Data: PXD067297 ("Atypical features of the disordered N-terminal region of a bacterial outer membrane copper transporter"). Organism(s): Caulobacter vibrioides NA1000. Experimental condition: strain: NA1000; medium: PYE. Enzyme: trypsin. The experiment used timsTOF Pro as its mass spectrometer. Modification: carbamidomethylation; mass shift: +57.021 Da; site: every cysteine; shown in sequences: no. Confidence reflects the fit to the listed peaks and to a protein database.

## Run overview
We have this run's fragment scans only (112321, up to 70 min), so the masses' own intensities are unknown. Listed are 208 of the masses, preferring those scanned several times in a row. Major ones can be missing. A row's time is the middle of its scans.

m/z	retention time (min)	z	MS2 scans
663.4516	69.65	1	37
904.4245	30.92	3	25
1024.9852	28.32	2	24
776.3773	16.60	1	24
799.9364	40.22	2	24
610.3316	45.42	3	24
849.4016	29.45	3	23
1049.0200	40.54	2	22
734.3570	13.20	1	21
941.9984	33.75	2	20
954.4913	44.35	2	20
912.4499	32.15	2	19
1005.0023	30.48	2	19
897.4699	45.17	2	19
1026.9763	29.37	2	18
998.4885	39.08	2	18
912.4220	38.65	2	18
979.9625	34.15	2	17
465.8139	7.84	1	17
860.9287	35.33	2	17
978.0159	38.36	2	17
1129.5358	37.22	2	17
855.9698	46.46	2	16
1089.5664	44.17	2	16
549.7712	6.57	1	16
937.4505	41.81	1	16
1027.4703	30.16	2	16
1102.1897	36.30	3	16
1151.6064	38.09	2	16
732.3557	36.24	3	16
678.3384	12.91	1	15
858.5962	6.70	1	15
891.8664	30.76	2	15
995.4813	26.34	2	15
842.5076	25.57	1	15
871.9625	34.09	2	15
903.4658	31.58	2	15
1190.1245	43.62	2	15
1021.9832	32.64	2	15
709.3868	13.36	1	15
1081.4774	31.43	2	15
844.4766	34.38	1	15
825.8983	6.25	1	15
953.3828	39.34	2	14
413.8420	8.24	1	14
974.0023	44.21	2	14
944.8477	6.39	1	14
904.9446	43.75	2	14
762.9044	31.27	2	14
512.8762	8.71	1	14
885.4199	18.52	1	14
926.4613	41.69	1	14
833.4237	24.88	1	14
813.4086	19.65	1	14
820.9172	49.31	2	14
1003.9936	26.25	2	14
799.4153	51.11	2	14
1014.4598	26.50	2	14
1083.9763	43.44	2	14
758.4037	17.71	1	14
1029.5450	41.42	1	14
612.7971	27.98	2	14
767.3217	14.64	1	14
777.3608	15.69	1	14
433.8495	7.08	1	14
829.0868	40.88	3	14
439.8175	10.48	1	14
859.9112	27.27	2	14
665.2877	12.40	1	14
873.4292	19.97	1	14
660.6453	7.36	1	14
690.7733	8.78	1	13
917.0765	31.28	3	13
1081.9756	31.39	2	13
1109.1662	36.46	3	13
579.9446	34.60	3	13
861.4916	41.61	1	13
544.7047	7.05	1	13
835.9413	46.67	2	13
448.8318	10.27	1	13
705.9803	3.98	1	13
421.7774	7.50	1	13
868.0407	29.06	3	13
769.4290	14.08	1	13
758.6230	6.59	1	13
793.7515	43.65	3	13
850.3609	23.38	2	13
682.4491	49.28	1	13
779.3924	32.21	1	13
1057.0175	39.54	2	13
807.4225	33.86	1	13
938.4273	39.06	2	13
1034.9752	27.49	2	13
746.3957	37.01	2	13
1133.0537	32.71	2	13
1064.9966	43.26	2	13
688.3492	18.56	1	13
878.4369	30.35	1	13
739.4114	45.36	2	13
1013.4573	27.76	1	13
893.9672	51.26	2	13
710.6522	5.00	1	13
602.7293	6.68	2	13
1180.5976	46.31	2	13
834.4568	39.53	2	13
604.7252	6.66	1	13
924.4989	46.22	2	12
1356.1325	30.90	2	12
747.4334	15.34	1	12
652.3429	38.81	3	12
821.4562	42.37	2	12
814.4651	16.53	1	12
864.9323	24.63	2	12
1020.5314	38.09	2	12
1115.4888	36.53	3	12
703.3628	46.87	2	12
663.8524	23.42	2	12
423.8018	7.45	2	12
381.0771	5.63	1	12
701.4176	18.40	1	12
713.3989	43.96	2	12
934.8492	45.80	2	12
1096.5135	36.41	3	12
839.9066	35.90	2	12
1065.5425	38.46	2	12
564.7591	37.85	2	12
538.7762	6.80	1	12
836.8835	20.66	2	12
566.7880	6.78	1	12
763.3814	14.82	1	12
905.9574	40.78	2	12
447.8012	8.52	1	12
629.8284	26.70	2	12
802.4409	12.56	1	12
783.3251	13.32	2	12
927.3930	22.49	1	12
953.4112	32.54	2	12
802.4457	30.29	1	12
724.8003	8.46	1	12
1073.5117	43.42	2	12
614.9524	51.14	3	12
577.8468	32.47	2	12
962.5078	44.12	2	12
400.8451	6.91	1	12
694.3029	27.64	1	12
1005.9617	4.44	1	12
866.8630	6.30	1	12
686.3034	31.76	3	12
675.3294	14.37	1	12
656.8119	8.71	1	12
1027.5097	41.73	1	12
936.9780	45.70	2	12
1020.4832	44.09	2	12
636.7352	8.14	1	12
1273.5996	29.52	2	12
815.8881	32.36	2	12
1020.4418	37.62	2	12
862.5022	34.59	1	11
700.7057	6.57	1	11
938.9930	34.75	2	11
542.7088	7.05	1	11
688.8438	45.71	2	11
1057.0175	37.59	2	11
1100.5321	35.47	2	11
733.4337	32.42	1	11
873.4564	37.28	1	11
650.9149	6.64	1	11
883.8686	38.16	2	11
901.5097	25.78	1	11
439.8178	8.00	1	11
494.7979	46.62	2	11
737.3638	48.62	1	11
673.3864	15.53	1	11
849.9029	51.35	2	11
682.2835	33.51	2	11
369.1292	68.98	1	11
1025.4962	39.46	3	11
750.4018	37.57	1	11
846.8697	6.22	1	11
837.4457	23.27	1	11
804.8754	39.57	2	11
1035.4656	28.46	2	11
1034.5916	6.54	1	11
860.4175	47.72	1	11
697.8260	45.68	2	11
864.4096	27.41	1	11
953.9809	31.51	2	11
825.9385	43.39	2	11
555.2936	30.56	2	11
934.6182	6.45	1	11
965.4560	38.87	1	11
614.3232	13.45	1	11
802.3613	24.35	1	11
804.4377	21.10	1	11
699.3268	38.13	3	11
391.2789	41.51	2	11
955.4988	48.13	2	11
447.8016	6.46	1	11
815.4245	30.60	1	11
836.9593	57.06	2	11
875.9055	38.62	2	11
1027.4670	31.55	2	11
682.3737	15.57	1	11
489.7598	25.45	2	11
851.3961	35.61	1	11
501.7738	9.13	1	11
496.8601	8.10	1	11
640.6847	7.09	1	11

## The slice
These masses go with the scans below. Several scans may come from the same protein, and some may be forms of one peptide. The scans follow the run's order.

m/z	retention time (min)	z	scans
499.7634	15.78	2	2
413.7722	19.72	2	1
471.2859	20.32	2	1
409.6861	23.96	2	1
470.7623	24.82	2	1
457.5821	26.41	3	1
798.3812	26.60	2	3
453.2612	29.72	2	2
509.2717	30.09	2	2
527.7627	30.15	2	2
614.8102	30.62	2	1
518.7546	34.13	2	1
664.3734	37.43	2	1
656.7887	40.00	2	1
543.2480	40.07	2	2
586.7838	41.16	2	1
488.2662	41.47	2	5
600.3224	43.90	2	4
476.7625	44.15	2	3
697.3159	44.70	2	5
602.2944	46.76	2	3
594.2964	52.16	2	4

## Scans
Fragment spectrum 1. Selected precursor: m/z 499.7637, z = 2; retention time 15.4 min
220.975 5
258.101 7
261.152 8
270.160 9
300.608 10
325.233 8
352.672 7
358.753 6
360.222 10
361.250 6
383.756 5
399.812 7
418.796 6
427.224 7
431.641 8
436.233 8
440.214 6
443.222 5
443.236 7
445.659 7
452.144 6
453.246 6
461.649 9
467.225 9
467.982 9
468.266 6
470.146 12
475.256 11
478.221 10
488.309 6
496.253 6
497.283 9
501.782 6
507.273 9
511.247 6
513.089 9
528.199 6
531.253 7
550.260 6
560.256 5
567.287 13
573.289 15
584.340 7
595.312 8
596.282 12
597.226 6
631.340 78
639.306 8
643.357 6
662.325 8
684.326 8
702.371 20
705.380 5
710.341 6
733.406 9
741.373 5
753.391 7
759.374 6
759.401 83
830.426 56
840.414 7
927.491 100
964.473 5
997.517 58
Annotated peaks: 360.222 is y4; 475.256 is y5; 631.340 is y7; 702.371 is y8; 759.401 is y9; 830.426 is y10; 927.491 is y11; 639.306 is b8; 710.341 is b9; 453.246 is internal-PAGAGV
Ranked matches:
  APAGAGVDAAAK, firm, 99%
Protein: Serine-pyruvate aminotransferase (CCNA_02687, A0A0H3CB84)

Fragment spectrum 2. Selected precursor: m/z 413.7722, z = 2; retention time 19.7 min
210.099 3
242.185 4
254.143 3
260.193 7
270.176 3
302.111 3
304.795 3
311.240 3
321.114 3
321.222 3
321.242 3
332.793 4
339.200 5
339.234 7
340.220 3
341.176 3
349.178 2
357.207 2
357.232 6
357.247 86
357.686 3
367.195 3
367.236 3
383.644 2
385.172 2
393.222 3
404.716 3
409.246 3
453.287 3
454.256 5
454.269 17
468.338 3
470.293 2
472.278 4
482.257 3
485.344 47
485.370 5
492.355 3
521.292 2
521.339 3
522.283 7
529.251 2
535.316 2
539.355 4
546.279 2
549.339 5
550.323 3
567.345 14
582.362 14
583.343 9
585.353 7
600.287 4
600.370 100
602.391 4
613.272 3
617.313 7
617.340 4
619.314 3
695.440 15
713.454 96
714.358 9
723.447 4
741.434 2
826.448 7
Annotated peaks: 260.193 is y2; 357.247 is y3; 485.344 is y4; 600.370 is y5; 713.454 is y6; 357.232 is y6²⁺; 470.293 is b4; 567.345 is b5; 242.185 is y2-H2O; 340.220 is y3-NH3; 582.362 is y5-H2O; 583.343 is y5-NH3; 695.440 is y6-H2O; 549.339 is b5-H2O; 550.323 is b5-NH3; 539.355 is a5
Ranked matches:
  LLDKPLK, firm, 99%
Protein: Glycine--tRNA ligase beta subunit (glyS, A0A0H3C804)

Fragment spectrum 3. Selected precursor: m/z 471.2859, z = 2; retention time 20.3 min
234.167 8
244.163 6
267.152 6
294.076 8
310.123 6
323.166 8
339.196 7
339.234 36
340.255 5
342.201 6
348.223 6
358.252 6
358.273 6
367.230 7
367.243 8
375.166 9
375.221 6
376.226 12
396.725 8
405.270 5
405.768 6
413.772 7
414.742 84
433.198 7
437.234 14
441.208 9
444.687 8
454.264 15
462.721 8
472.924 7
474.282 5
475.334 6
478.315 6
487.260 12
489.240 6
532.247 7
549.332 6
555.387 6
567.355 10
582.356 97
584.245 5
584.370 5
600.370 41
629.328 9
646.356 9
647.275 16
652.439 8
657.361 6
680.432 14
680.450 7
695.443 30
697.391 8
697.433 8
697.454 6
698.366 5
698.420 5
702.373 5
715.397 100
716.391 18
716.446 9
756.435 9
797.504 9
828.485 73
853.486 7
Against scan 2, this peptide measures about 115.03 Da heavier. Shared peaks include scan 2's b5. Shifted by that mass, divided by the ion's charge: scan 2's y2 to 375.221 (y3 here), y4 to 600.370 (y5 here), y5 to 715.397 (y6 here), y6 to 828.485 (y7 here), y6²⁺ to 414.742 (y7²⁺ here).
Annotated peaks: 375.221 is y3; 600.370 is y5; 715.397 is y6; 828.485 is y7; 414.742 is y7²⁺; 342.201 is b3; 567.355 is b5; 680.432 is b6; 454.264 is y4-H2O; 582.356 is y5-H2O; 697.391 is y6-H2O; 698.366 is y6-NH3; 549.332 is b5-H2O; 652.439 is a6
Ranked matches:
  LLDKPLKD, firm, 98%
Protein: Glycine--tRNA ligase beta subunit (glyS, A0A0H3C804)

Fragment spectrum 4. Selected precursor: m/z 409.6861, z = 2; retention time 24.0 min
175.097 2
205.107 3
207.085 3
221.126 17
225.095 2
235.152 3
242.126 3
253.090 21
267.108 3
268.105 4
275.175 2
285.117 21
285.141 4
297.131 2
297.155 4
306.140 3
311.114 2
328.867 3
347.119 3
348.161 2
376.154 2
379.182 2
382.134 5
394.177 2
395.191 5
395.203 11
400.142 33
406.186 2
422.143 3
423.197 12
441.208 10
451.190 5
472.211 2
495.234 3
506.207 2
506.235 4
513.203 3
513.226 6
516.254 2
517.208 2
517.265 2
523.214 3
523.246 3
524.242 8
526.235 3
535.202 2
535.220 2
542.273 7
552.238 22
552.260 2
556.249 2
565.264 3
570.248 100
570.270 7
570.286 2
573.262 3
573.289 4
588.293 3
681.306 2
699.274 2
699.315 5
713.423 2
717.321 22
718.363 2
Annotated peaks: 285.117 is y2; 400.142 is y3; 513.226 is y4; 570.248 is y5; 717.321 is y6; 306.140 is b3; 267.108 is y2-H2O; 382.134 is y3-H2O; 552.238 is y5-H2O; 221.126 is a2; 225.095 is internal-DH-CO; 253.090 is internal-DH; 423.197 is internal-GLDH
Ranked matches:
  TFGLDHE, firm, 99%
Protein: Glycine--tRNA ligase beta subunit (glyS, A0A0H3C804)

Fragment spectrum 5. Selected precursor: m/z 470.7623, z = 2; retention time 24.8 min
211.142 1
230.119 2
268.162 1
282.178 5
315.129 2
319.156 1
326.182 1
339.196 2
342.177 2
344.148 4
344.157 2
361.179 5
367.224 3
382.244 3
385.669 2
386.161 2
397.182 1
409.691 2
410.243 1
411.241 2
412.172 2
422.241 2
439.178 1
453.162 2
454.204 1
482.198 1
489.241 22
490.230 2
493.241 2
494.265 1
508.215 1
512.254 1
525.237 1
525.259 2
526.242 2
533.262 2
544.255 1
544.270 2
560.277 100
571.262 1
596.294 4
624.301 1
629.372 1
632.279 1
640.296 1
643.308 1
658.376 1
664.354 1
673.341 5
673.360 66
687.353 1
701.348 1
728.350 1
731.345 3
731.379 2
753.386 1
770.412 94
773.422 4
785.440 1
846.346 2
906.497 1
Annotated peaks: 361.179 is y3; 489.241 is y4; 560.277 is y5; 673.360 is y6; 770.412 is y7; 268.162 is b3; 344.157 is y3-NH3; 753.386 is y7-NH3; 211.142 is internal-LP; 282.178 is internal-PLA; 315.129 is internal-QAD
Ranked matches:
  GLPLAQADR, firm, 99%
Protein: Glycine--tRNA ligase beta subunit (glyS, A0A0H3C804)

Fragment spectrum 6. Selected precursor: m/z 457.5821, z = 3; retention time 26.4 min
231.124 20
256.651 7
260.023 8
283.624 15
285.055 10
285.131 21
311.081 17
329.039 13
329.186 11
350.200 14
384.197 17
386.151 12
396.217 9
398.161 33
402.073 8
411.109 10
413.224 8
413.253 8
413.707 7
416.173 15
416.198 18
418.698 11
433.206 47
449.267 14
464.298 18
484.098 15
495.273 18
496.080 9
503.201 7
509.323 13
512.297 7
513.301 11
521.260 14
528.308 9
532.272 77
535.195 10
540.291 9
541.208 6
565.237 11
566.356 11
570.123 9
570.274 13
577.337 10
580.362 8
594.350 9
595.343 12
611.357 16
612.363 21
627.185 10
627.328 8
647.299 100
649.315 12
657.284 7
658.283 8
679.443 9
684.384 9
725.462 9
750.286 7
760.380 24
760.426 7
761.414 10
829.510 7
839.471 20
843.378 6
Annotated peaks: 433.206 is y3; 532.272 is y4; 647.299 is y5; 760.380 is y6; 413.224 is b3; 512.297 is b4; 256.651 is b4²⁺; 611.357 is b5; 839.471 is b7; 416.173 is y3-NH3; 495.273 is b4-NH3; 594.350 is b5-NH3
Ranked matches:
  KHFVVLDVEER, firm, 98%
Protein: Glycine--tRNA ligase beta subunit (glyS, A0A0H3C804)

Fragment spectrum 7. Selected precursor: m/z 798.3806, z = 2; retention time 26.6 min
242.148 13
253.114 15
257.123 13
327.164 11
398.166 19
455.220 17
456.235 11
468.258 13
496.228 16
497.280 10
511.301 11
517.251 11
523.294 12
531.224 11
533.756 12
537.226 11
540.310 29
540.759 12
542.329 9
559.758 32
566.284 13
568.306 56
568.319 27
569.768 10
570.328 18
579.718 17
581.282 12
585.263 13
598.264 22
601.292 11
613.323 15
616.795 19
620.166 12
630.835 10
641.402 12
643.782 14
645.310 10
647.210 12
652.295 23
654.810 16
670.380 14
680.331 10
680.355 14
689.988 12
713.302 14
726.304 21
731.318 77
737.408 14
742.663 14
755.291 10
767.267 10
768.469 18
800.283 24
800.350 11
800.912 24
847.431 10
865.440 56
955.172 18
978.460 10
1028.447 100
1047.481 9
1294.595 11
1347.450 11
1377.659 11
Annotated peaks: 731.318 is y8; 1028.447 is y11; 242.148 is b3; 568.306 is b7; 865.440 is b10; 1377.659 is b16; 713.302 is y8-H2O; 847.431 is b10-H2O; 540.310 is a7; 327.164 is internal-PTGA
Ranked matches:
  GALPTGAPAEPAADSAAE, good, 90%
Protein: Glycine--tRNA ligase beta subunit (glyS, A0A0H3C804)

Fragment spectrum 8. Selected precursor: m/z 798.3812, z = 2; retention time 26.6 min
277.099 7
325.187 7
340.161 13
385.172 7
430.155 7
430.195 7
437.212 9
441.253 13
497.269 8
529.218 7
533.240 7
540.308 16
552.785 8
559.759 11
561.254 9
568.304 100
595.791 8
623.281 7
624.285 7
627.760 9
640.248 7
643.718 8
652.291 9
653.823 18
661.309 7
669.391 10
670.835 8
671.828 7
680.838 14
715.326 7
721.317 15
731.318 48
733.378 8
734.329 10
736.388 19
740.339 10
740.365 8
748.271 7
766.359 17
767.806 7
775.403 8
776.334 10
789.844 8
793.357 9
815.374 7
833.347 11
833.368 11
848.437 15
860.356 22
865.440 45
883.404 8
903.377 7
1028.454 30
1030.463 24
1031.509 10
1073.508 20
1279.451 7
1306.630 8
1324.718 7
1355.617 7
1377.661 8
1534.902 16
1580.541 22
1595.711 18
The same precursor as scan 7 and at about the same time. Recurring here: that scan's b7, b10, b16, y8 and y11.
Annotated peaks: 731.318 is y8; 860.356 is y9; 1028.454 is y11; 497.269 is b6; 568.304 is b7; 736.388 is b9; 865.440 is b10; 1306.630 is b15; 1377.661 is b16
Ranked matches:
  GALPTGAPAEPAADSAAE, good, 90%
Protein: Glycine--tRNA ligase beta subunit (glyS, A0A0H3C804)

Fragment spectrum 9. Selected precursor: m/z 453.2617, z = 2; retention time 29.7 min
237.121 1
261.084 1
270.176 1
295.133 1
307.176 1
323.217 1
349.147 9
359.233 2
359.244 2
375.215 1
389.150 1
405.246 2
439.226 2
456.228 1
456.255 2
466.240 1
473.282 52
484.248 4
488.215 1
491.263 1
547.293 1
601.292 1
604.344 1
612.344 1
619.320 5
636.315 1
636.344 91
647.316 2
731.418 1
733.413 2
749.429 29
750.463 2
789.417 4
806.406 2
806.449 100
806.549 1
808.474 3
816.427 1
Annotated peaks: 359.244 is y3; 473.282 is y4; 636.344 is y5; 749.429 is y6; 375.215 is y6²⁺; 806.449 is y7; 547.293 is b5; 731.418 is b7; 456.255 is y4-NH3; 619.320 is y5-NH3; 789.417 is y7-NH3; 601.292 is b6-NH3; 349.147 is internal-YNA
Ranked matches:
  VGLYNALR, firm, 99%
Protein: Glycine--tRNA ligase beta subunit (glyS, A0A0H3C804)

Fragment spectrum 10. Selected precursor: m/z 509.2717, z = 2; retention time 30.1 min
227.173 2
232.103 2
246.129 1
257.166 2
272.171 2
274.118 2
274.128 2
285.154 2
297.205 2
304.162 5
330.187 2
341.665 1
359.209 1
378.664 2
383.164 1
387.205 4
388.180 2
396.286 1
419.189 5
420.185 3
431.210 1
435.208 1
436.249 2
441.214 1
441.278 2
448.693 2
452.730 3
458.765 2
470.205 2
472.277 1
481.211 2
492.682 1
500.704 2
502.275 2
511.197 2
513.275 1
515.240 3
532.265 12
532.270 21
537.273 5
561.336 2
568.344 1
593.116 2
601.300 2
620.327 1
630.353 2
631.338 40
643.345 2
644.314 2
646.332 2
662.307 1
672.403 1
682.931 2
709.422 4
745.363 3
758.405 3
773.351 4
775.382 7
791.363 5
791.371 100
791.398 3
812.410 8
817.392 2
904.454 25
Annotated peaks: 304.162 is y2; 419.189 is y3; 532.270 is y4; 631.338 is y5; 791.371 is y6; 904.454 is y7; 452.730 is y7²⁺; 227.173 is b2; 387.205 is b3; 515.240 is y4-NH3; 773.351 is y6-H2O; 359.209 is a3
Ranked matches:
  ILCVLDRE, firm, 99%
Protein: Glycine--tRNA ligase beta subunit (glyS, A0A0H3C804)

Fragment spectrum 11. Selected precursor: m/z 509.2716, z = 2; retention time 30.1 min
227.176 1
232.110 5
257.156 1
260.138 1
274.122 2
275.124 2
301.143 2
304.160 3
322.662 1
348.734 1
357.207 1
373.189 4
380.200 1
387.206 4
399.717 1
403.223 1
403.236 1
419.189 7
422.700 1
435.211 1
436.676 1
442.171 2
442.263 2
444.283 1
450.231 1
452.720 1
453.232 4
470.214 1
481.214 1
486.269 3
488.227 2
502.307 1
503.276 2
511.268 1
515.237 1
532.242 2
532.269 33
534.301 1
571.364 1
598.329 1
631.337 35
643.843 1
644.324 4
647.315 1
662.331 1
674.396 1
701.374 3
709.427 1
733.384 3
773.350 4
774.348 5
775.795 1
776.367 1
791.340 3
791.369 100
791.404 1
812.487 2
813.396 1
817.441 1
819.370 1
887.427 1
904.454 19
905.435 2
Same precursor as scan 10 and at about the same time. The peaks in common include that scan's b2, b3, y2, y3, y4, y5, y6 and y7.
Annotated peaks: 304.160 is y2; 419.189 is y3; 532.269 is y4; 631.337 is y5; 791.369 is y6; 904.454 is y7; 227.176 is b2; 387.206 is b3; 486.269 is b4; 515.237 is y4-NH3; 773.350 is y6-H2O; 774.348 is y6-NH3; 887.427 is y7-NH3; 274.122 is internal-LC; 373.189 is internal-LCV
Ranked matches:
  ILCVLDRE, firm, 99%
Protein: Glycine--tRNA ligase beta subunit (glyS, A0A0H3C804)

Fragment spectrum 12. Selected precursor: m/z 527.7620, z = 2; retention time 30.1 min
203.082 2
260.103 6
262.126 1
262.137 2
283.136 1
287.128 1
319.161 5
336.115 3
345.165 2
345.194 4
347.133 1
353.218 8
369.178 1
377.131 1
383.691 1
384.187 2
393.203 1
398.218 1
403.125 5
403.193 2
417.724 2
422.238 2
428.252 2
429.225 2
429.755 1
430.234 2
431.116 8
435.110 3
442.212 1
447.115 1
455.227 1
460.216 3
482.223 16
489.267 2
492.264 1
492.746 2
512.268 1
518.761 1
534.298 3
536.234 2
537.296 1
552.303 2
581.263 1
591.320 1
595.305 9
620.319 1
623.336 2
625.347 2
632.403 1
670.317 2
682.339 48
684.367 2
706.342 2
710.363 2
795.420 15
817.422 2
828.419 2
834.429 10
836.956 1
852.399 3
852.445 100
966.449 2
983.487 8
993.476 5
Annotated peaks: 262.137 is y2; 319.161 is y3; 482.223 is y4; 595.305 is y5; 682.339 is y6; 795.420 is y7; 398.218 is y7²⁺; 852.445 is y8; 983.487 is y9; 203.082 is b2; 260.103 is b3; 460.216 is b5; 834.429 is y8-H2O; 417.724 is y8-H2O²⁺; 966.449 is y9-NH3; 442.212 is b5-H2O; 518.761 is precursor-H2O²⁺; 336.115 is internal-YGD
Ranked matches:
  AMGLSIYGDK, firm, 99%
Protein: Serine-pyruvate aminotransferase (CCNA_02687, A0A0H3CB84)

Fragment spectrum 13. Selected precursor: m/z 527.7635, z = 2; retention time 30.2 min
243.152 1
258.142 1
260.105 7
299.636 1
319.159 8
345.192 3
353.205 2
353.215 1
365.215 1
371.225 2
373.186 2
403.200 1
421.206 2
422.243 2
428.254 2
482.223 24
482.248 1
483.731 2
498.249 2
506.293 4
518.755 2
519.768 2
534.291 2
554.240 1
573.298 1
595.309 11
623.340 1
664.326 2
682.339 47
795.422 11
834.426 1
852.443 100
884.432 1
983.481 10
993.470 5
Same precursor as scan 12 and at about the same time. Recurring here: that scan's b3, y3, y4, y5, y6, y7, y8 and y9.
Annotated peaks: 319.159 is y3; 482.223 is y4; 595.309 is y5; 682.339 is y6; 795.422 is y7; 852.443 is y8; 983.481 is y9; 260.105 is b3; 373.186 is b4; 664.326 is y6-H2O; 834.426 is y8-H2O; 483.731 is y9-NH3²⁺; 345.192 is a4; 518.755 is precursor-H2O²⁺; 258.142 is internal-GLS; 371.225 is internal-GLSI; 421.206 is internal-SIYG
Ranked matches:
  AMGLSIYGDK, firm, 99%
Protein: Serine-pyruvate aminotransferase (CCNA_02687, A0A0H3CB84)

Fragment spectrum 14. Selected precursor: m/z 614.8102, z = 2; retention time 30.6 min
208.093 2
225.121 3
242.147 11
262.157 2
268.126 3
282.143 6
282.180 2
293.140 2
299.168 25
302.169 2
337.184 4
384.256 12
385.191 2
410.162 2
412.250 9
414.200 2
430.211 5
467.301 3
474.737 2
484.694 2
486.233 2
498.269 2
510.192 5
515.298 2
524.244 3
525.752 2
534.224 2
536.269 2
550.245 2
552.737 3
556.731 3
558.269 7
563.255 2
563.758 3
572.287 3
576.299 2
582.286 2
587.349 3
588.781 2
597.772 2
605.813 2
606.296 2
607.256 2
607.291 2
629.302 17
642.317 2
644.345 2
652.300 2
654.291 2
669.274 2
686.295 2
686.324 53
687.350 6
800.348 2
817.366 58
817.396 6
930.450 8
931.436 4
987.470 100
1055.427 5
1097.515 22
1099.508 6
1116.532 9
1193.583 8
Annotated peaks: 572.287 is y4; 629.302 is y5; 686.324 is y6; 817.366 is y7; 930.450 is y8; 987.470 is y9; 558.269 is y10²⁺; 242.147 is b2; 299.168 is b3; 412.250 is b4; 800.348 is y7-NH3; 225.121 is b2-NH3; 282.143 is b3-NH3; 605.813 is precursor-H2O²⁺; 606.296 is precursor-NH3²⁺; 430.211 is internal-QGIM
Ranked matches:
  LQGIMGGYYAR, firm, 99%
Protein: Glycine--tRNA ligase beta subunit (glyS, A0A0H3C804)

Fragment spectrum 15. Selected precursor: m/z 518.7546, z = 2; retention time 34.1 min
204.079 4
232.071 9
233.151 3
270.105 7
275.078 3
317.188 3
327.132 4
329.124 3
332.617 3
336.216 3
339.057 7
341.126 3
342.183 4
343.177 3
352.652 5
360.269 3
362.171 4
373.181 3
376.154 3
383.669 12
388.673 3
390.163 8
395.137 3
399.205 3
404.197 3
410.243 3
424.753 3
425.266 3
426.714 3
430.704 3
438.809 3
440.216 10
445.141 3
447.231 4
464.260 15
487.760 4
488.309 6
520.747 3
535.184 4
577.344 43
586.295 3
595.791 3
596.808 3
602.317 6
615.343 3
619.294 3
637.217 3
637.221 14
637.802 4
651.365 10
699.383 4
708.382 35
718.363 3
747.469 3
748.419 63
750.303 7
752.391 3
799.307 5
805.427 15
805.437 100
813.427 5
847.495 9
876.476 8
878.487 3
Annotated peaks: 317.188 is y3; 464.260 is y4; 577.344 is y5; 708.382 is y6; 805.437 is y7; 876.476 is y8; 232.071 is b2; 329.124 is b3; 447.231 is y4-NH3; 204.079 is a2; 342.183 is internal-PML
Ranked matches:
  CAPMLFAAR, firm, 99%
Protein: Serine-pyruvate aminotransferase (CCNA_02687, A0A0H3CB84)

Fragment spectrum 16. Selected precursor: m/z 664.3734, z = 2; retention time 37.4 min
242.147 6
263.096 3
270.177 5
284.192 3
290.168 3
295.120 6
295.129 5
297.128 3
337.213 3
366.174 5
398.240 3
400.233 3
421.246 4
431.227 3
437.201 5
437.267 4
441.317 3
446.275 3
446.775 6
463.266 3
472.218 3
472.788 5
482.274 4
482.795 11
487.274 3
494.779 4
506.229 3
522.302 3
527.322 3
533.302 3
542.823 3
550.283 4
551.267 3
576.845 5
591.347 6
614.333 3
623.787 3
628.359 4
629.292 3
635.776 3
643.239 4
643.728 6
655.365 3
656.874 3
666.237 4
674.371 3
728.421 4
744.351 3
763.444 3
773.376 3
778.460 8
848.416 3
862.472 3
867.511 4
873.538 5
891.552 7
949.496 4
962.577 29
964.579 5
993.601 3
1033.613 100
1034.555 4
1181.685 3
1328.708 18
Annotated peaks: 295.129 is y2; 437.201 is y4; 550.283 is y5; 778.460 is b7; 891.552 is b8; 446.275 is b8²⁺; 962.577 is b9; 1033.613 is b10; 873.538 is b8-H2O; 437.267 is b8-H2O²⁺; 472.788 is b9-H2O²⁺; 655.365 is precursor-H2O²⁺
Ranked matches:
  KHAVLQTLAAFE, speculative, 30%
  none of these, fair, 70%
Protein: Serine-pyruvate aminotransferase (CCNA_02687, A0A0H3CB84), if the peptide is right

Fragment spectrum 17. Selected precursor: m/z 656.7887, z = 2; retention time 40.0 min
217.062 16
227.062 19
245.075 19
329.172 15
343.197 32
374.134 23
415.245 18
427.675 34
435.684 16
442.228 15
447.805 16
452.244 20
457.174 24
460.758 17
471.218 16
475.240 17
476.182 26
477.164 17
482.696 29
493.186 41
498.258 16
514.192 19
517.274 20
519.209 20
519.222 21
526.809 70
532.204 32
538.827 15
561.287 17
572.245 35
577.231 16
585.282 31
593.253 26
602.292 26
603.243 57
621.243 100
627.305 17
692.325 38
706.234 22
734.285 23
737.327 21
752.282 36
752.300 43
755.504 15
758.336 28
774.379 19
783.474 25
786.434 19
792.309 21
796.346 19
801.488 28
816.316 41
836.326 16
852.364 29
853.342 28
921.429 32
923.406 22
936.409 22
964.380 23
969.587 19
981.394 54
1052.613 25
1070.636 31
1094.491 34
Annotated peaks: 561.287 is y5; 692.325 is y6; 921.429 is y9; 245.075 is b2; 493.186 is b4; 621.243 is b6; 752.300 is b7; 853.342 is b8; 981.394 is b9; 1094.491 is b10; 442.228 is y4-H2O; 374.134 is b3-H2O; 532.204 is b5-H2O; 603.243 is b6-H2O; 734.285 is b7-H2O; 964.380 is b9-NH3; 593.253 is a6; 343.197 is internal-TQL
Ranked matches:
  EDFTGAMTQLAE, firm, 99%
Protein: Glycine--tRNA ligase beta subunit (glyS, A0A0H3C804)

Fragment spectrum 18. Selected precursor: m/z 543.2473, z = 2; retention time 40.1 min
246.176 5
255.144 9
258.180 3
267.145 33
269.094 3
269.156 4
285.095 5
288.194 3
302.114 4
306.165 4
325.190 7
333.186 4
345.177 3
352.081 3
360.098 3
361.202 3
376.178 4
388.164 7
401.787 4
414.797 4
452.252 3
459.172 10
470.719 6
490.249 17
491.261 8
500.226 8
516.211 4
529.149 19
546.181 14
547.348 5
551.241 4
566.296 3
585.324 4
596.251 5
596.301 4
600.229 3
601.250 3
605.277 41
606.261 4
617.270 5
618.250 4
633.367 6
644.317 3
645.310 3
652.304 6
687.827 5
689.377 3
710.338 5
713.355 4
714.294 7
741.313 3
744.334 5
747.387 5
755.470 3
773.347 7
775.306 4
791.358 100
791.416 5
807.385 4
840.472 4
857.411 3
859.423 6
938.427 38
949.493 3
Annotated peaks: 246.176 is y2; 361.202 is y3; 490.249 is y4; 605.277 is y5; 791.358 is y6; 938.427 is y7; 596.251 is b4; 773.347 is y6-H2O; 267.145 is a2; 302.114 is internal-WD; 459.172 is internal-DEDV; 546.181 is internal-WDED
Ranked matches:
  FFWDEDVK, firm, 99%
Protein: Glycine--tRNA ligase beta subunit (glyS, A0A0H3C804)

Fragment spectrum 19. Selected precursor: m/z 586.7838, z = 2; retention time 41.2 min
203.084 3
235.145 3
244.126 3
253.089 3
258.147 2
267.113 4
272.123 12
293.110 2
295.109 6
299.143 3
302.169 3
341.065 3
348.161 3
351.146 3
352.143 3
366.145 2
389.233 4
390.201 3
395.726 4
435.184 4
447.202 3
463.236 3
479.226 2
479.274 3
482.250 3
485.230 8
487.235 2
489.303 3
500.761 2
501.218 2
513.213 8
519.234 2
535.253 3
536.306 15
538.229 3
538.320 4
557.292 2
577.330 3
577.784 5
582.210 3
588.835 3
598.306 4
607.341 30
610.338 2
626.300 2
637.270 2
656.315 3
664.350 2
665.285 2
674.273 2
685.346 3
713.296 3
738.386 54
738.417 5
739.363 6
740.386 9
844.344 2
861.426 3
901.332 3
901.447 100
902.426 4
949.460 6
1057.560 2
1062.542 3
Annotated peaks: 389.233 is y3; 536.306 is y4; 607.341 is y5; 738.386 is y6; 901.447 is y7; 500.761 is y8²⁺; 272.123 is b3; 435.184 is b4; 637.270 is b6; 258.147 is y2-H2O; 244.126 is a3; 577.784 is precursor-H2O²⁺; 203.084 is internal-MA; 267.113 is internal-YM-CO; 295.109 is internal-YM; 366.145 is internal-YMA; 390.201 is internal-FIE; 463.236 is internal-MAFI; 513.213 is internal-YMAF
Ranked matches:
  DGVYMAFIEK, firm, 99%
Protein: Glycine--tRNA ligase beta subunit (glyS, A0A0H3C804)

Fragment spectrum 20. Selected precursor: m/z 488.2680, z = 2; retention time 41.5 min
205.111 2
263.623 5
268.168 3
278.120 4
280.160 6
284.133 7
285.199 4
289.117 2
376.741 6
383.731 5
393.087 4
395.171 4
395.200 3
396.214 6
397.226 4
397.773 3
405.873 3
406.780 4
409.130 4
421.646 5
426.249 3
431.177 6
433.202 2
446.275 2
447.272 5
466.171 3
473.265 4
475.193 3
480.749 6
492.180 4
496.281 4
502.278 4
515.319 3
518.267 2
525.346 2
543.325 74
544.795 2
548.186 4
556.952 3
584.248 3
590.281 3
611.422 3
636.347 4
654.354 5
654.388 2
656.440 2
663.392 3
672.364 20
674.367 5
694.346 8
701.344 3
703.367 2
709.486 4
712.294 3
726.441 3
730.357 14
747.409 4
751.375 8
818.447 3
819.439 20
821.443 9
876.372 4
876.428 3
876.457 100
Annotated peaks: 446.275 is y3; 543.325 is y4; 672.364 is y5; 819.439 is y6; 876.457 is y7; 433.202 is b4; 654.354 is y5-H2O
Ranked matches:
  VGFEPWLK, firm, 99%
Protein: Glycine--tRNA ligase beta subunit (glyS, A0A0H3C804)

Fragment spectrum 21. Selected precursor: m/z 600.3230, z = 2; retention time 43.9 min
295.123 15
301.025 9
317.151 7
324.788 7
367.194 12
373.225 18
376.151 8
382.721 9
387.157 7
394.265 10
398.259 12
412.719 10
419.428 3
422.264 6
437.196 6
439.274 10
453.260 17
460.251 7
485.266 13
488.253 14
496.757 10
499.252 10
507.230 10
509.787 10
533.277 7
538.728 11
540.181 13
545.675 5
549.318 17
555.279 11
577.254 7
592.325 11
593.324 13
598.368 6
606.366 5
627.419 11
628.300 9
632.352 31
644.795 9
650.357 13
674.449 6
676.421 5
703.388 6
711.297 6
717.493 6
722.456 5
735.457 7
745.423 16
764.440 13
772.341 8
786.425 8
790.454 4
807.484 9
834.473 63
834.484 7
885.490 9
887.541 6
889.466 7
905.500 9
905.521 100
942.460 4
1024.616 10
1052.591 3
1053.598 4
Annotated peaks: 437.196 is y4; 549.318 is b5; 650.357 is b6; 834.484 is b8; 905.521 is b9; 453.260 is b9²⁺; 1052.591 is b10; 632.352 is b6-H2O; 745.423 is b7-H2O; 373.225 is b7-H2O²⁺; 1053.598 is b10 isotope
Ranked matches:
  HAVLQTLAAFE, firm, 99%
Protein: Serine-pyruvate aminotransferase (CCNA_02687, A0A0H3CB84)

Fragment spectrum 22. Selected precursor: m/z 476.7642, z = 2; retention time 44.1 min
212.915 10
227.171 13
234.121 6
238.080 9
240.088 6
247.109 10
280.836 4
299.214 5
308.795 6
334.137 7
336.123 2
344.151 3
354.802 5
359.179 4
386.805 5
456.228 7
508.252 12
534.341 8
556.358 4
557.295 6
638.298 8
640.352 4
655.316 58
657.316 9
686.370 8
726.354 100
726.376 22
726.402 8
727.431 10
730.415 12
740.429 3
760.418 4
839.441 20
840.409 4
Annotated peaks: 508.252 is y4; 655.316 is y5; 726.354 is y6; 839.441 is y7; 227.171 is b2; 344.151 is y3-NH3; 638.298 is y5-NH3; 334.137 is internal-FAD
Ranked matches:
  LLAFFADR, firm, 99%
Protein: Glycine--tRNA ligase beta subunit (glyS, A0A0H3C804)

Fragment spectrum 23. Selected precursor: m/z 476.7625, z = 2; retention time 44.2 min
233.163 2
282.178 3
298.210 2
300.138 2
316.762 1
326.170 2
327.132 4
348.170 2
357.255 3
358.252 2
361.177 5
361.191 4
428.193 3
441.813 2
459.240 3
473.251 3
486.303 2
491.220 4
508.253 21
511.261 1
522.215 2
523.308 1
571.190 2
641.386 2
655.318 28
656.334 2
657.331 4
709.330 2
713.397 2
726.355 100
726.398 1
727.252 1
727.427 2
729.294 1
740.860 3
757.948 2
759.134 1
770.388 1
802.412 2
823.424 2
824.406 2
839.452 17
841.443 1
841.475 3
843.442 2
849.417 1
Same precursor as scan 22 and at about the same time. Recurring here: scan 22's y4, y5, y6 and y7.
Annotated peaks: 361.177 is y3; 508.253 is y4; 655.318 is y5; 726.355 is y6; 839.452 is y7; 298.210 is b3; 491.220 is y4-NH3; 709.330 is y6-NH3
Ranked matches:
  LLAFFADR, firm, 99%
Protein: Glycine--tRNA ligase beta subunit (glyS, A0A0H3C804)

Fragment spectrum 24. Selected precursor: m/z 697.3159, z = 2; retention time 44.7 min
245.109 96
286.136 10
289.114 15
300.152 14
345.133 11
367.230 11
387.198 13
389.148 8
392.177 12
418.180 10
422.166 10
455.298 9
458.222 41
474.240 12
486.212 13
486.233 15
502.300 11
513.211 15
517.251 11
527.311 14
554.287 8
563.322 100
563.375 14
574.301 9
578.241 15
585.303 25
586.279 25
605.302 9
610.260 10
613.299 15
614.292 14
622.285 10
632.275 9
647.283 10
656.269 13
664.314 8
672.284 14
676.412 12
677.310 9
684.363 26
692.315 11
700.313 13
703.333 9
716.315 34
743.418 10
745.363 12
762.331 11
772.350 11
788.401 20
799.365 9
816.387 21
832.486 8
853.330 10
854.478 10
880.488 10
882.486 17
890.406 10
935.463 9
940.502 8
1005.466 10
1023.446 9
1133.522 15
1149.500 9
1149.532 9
Annotated peaks: 245.109 is y2; 392.177 is y3; 578.241 is y5; 677.310 is y6; 1023.446 is y9; 300.152 is b3; 458.222 is b5; 586.279 is b6; 816.387 is b8; 1149.532 is b11; 799.365 is b8-NH3; 286.136 is internal-VGE
Ranked matches:
  ADLASQMVGEFPE, firm, 99%
Protein: Glycine--tRNA ligase beta subunit (glyS, A0A0H3C804)

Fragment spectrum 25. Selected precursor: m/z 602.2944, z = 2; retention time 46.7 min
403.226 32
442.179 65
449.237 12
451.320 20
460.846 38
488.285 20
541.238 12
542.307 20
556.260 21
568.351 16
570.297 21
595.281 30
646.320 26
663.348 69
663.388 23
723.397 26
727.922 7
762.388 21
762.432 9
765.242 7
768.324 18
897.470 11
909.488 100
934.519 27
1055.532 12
Annotated peaks: 403.226 is y3; 663.348 is y5; 909.488 is y7; 442.179 is b3; 541.238 is b4; 646.320 is y5-NH3; 570.297 is precursor-CH4SO²⁺
Ranked matches:
  M[Oxidation]FFVPYLDR, firm, 99%
Protein: Glycine--tRNA ligase beta subunit (glyS, A0A0H3C804)

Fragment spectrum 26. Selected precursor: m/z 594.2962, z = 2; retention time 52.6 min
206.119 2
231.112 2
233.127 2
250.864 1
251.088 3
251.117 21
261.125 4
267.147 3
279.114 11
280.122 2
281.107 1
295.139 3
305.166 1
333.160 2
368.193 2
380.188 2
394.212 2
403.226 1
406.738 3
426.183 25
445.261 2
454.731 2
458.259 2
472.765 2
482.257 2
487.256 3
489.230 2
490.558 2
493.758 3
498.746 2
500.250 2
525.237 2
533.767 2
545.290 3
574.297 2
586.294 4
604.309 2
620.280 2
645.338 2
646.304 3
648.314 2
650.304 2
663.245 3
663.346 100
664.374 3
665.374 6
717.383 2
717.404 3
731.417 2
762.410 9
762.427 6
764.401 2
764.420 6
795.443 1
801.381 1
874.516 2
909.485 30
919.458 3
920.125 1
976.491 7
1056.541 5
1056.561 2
Relative to scan 25, the neutral mass is about 16.00 Da lighter. The peaks in common include that scan's y3, y5 and y7. Moved by the same mass: scan 25's b3 to 426.183.
Annotated peaks: 403.226 is y3; 663.346 is y5; 762.410 is y6; 909.485 is y7; 1056.561 is y8; 279.114 is b2; 426.183 is b3; 645.338 is y5-H2O; 251.117 is a2; 394.212 is internal-FFV; 489.230 is internal-PYLD
Ranked matches:
  MFFVPYLDR, firm, 99%
Protein: Glycine--tRNA ligase beta subunit (glyS, A0A0H3C804)

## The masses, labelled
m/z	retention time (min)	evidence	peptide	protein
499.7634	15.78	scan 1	APAGAGVDAAAK	Serine-pyruvate aminotransferase (A0A0H3CB84)
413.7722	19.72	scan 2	LLDKPLK	glyS
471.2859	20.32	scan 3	LLDKPLKD	glyS
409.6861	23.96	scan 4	TFGLDHE	glyS
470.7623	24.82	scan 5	GLPLAQADR	glyS
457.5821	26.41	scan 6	KHFVVLDVEER	glyS
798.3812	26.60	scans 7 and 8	GALPTGAPAEPAADSAAE	glyS
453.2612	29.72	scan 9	VGLYNALR	glyS
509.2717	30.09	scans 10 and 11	ILCVLDRE	glyS
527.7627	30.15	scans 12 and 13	AMGLSIYGDK	Serine-pyruvate aminotransferase (A0A0H3CB84)
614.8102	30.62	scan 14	LQGIMGGYYAR	glyS
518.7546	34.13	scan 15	CAPMLFAAR	Serine-pyruvate aminotransferase (A0A0H3CB84)
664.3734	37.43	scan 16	KHAVLQTLAAFE (only a guess)	Serine-pyruvate aminotransferase (A0A0H3CB84), if the peptide is right
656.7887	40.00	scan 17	EDFTGAMTQLAE	glyS
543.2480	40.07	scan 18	FFWDEDVK	glyS
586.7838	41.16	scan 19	DGVYMAFIEK	glyS
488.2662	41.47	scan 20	VGFEPWLK	glyS
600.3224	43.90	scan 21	HAVLQTLAAFE	Serine-pyruvate aminotransferase (A0A0H3CB84)
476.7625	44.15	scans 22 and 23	LLAFFADR	glyS
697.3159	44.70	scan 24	ADLASQMVGEFPE	glyS
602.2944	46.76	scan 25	M[Oxidation]FFVPYLDR	glyS
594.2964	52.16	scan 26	MFFVPYLDR	glyS

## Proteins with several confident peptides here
- Scans 1, 12, 13, 15 and 21: 4 peptides of Serine-pyruvate aminotransferase (CCNA_02687, A0A0H3CB84). These scans cover residues 287-295, 326-335, 392-402 and 412-423 of its 426 residues. Scan 16 may belong here too.
- Scans 2, 3, 4, 5, 6, 7, 8, 9, 10, 11, 14, 17, 18, 19, 20, 22, 23, 24, 25 and 26: 16 peptides of Glycine--tRNA ligase beta subunit (glyS, A0A0H3C804). These scans cover residues 58-66, 100-109, 151-158, 199-209, 321-336, 384-414, 491-499, 525-532, 598-631 and 636-647 of its 692 residues.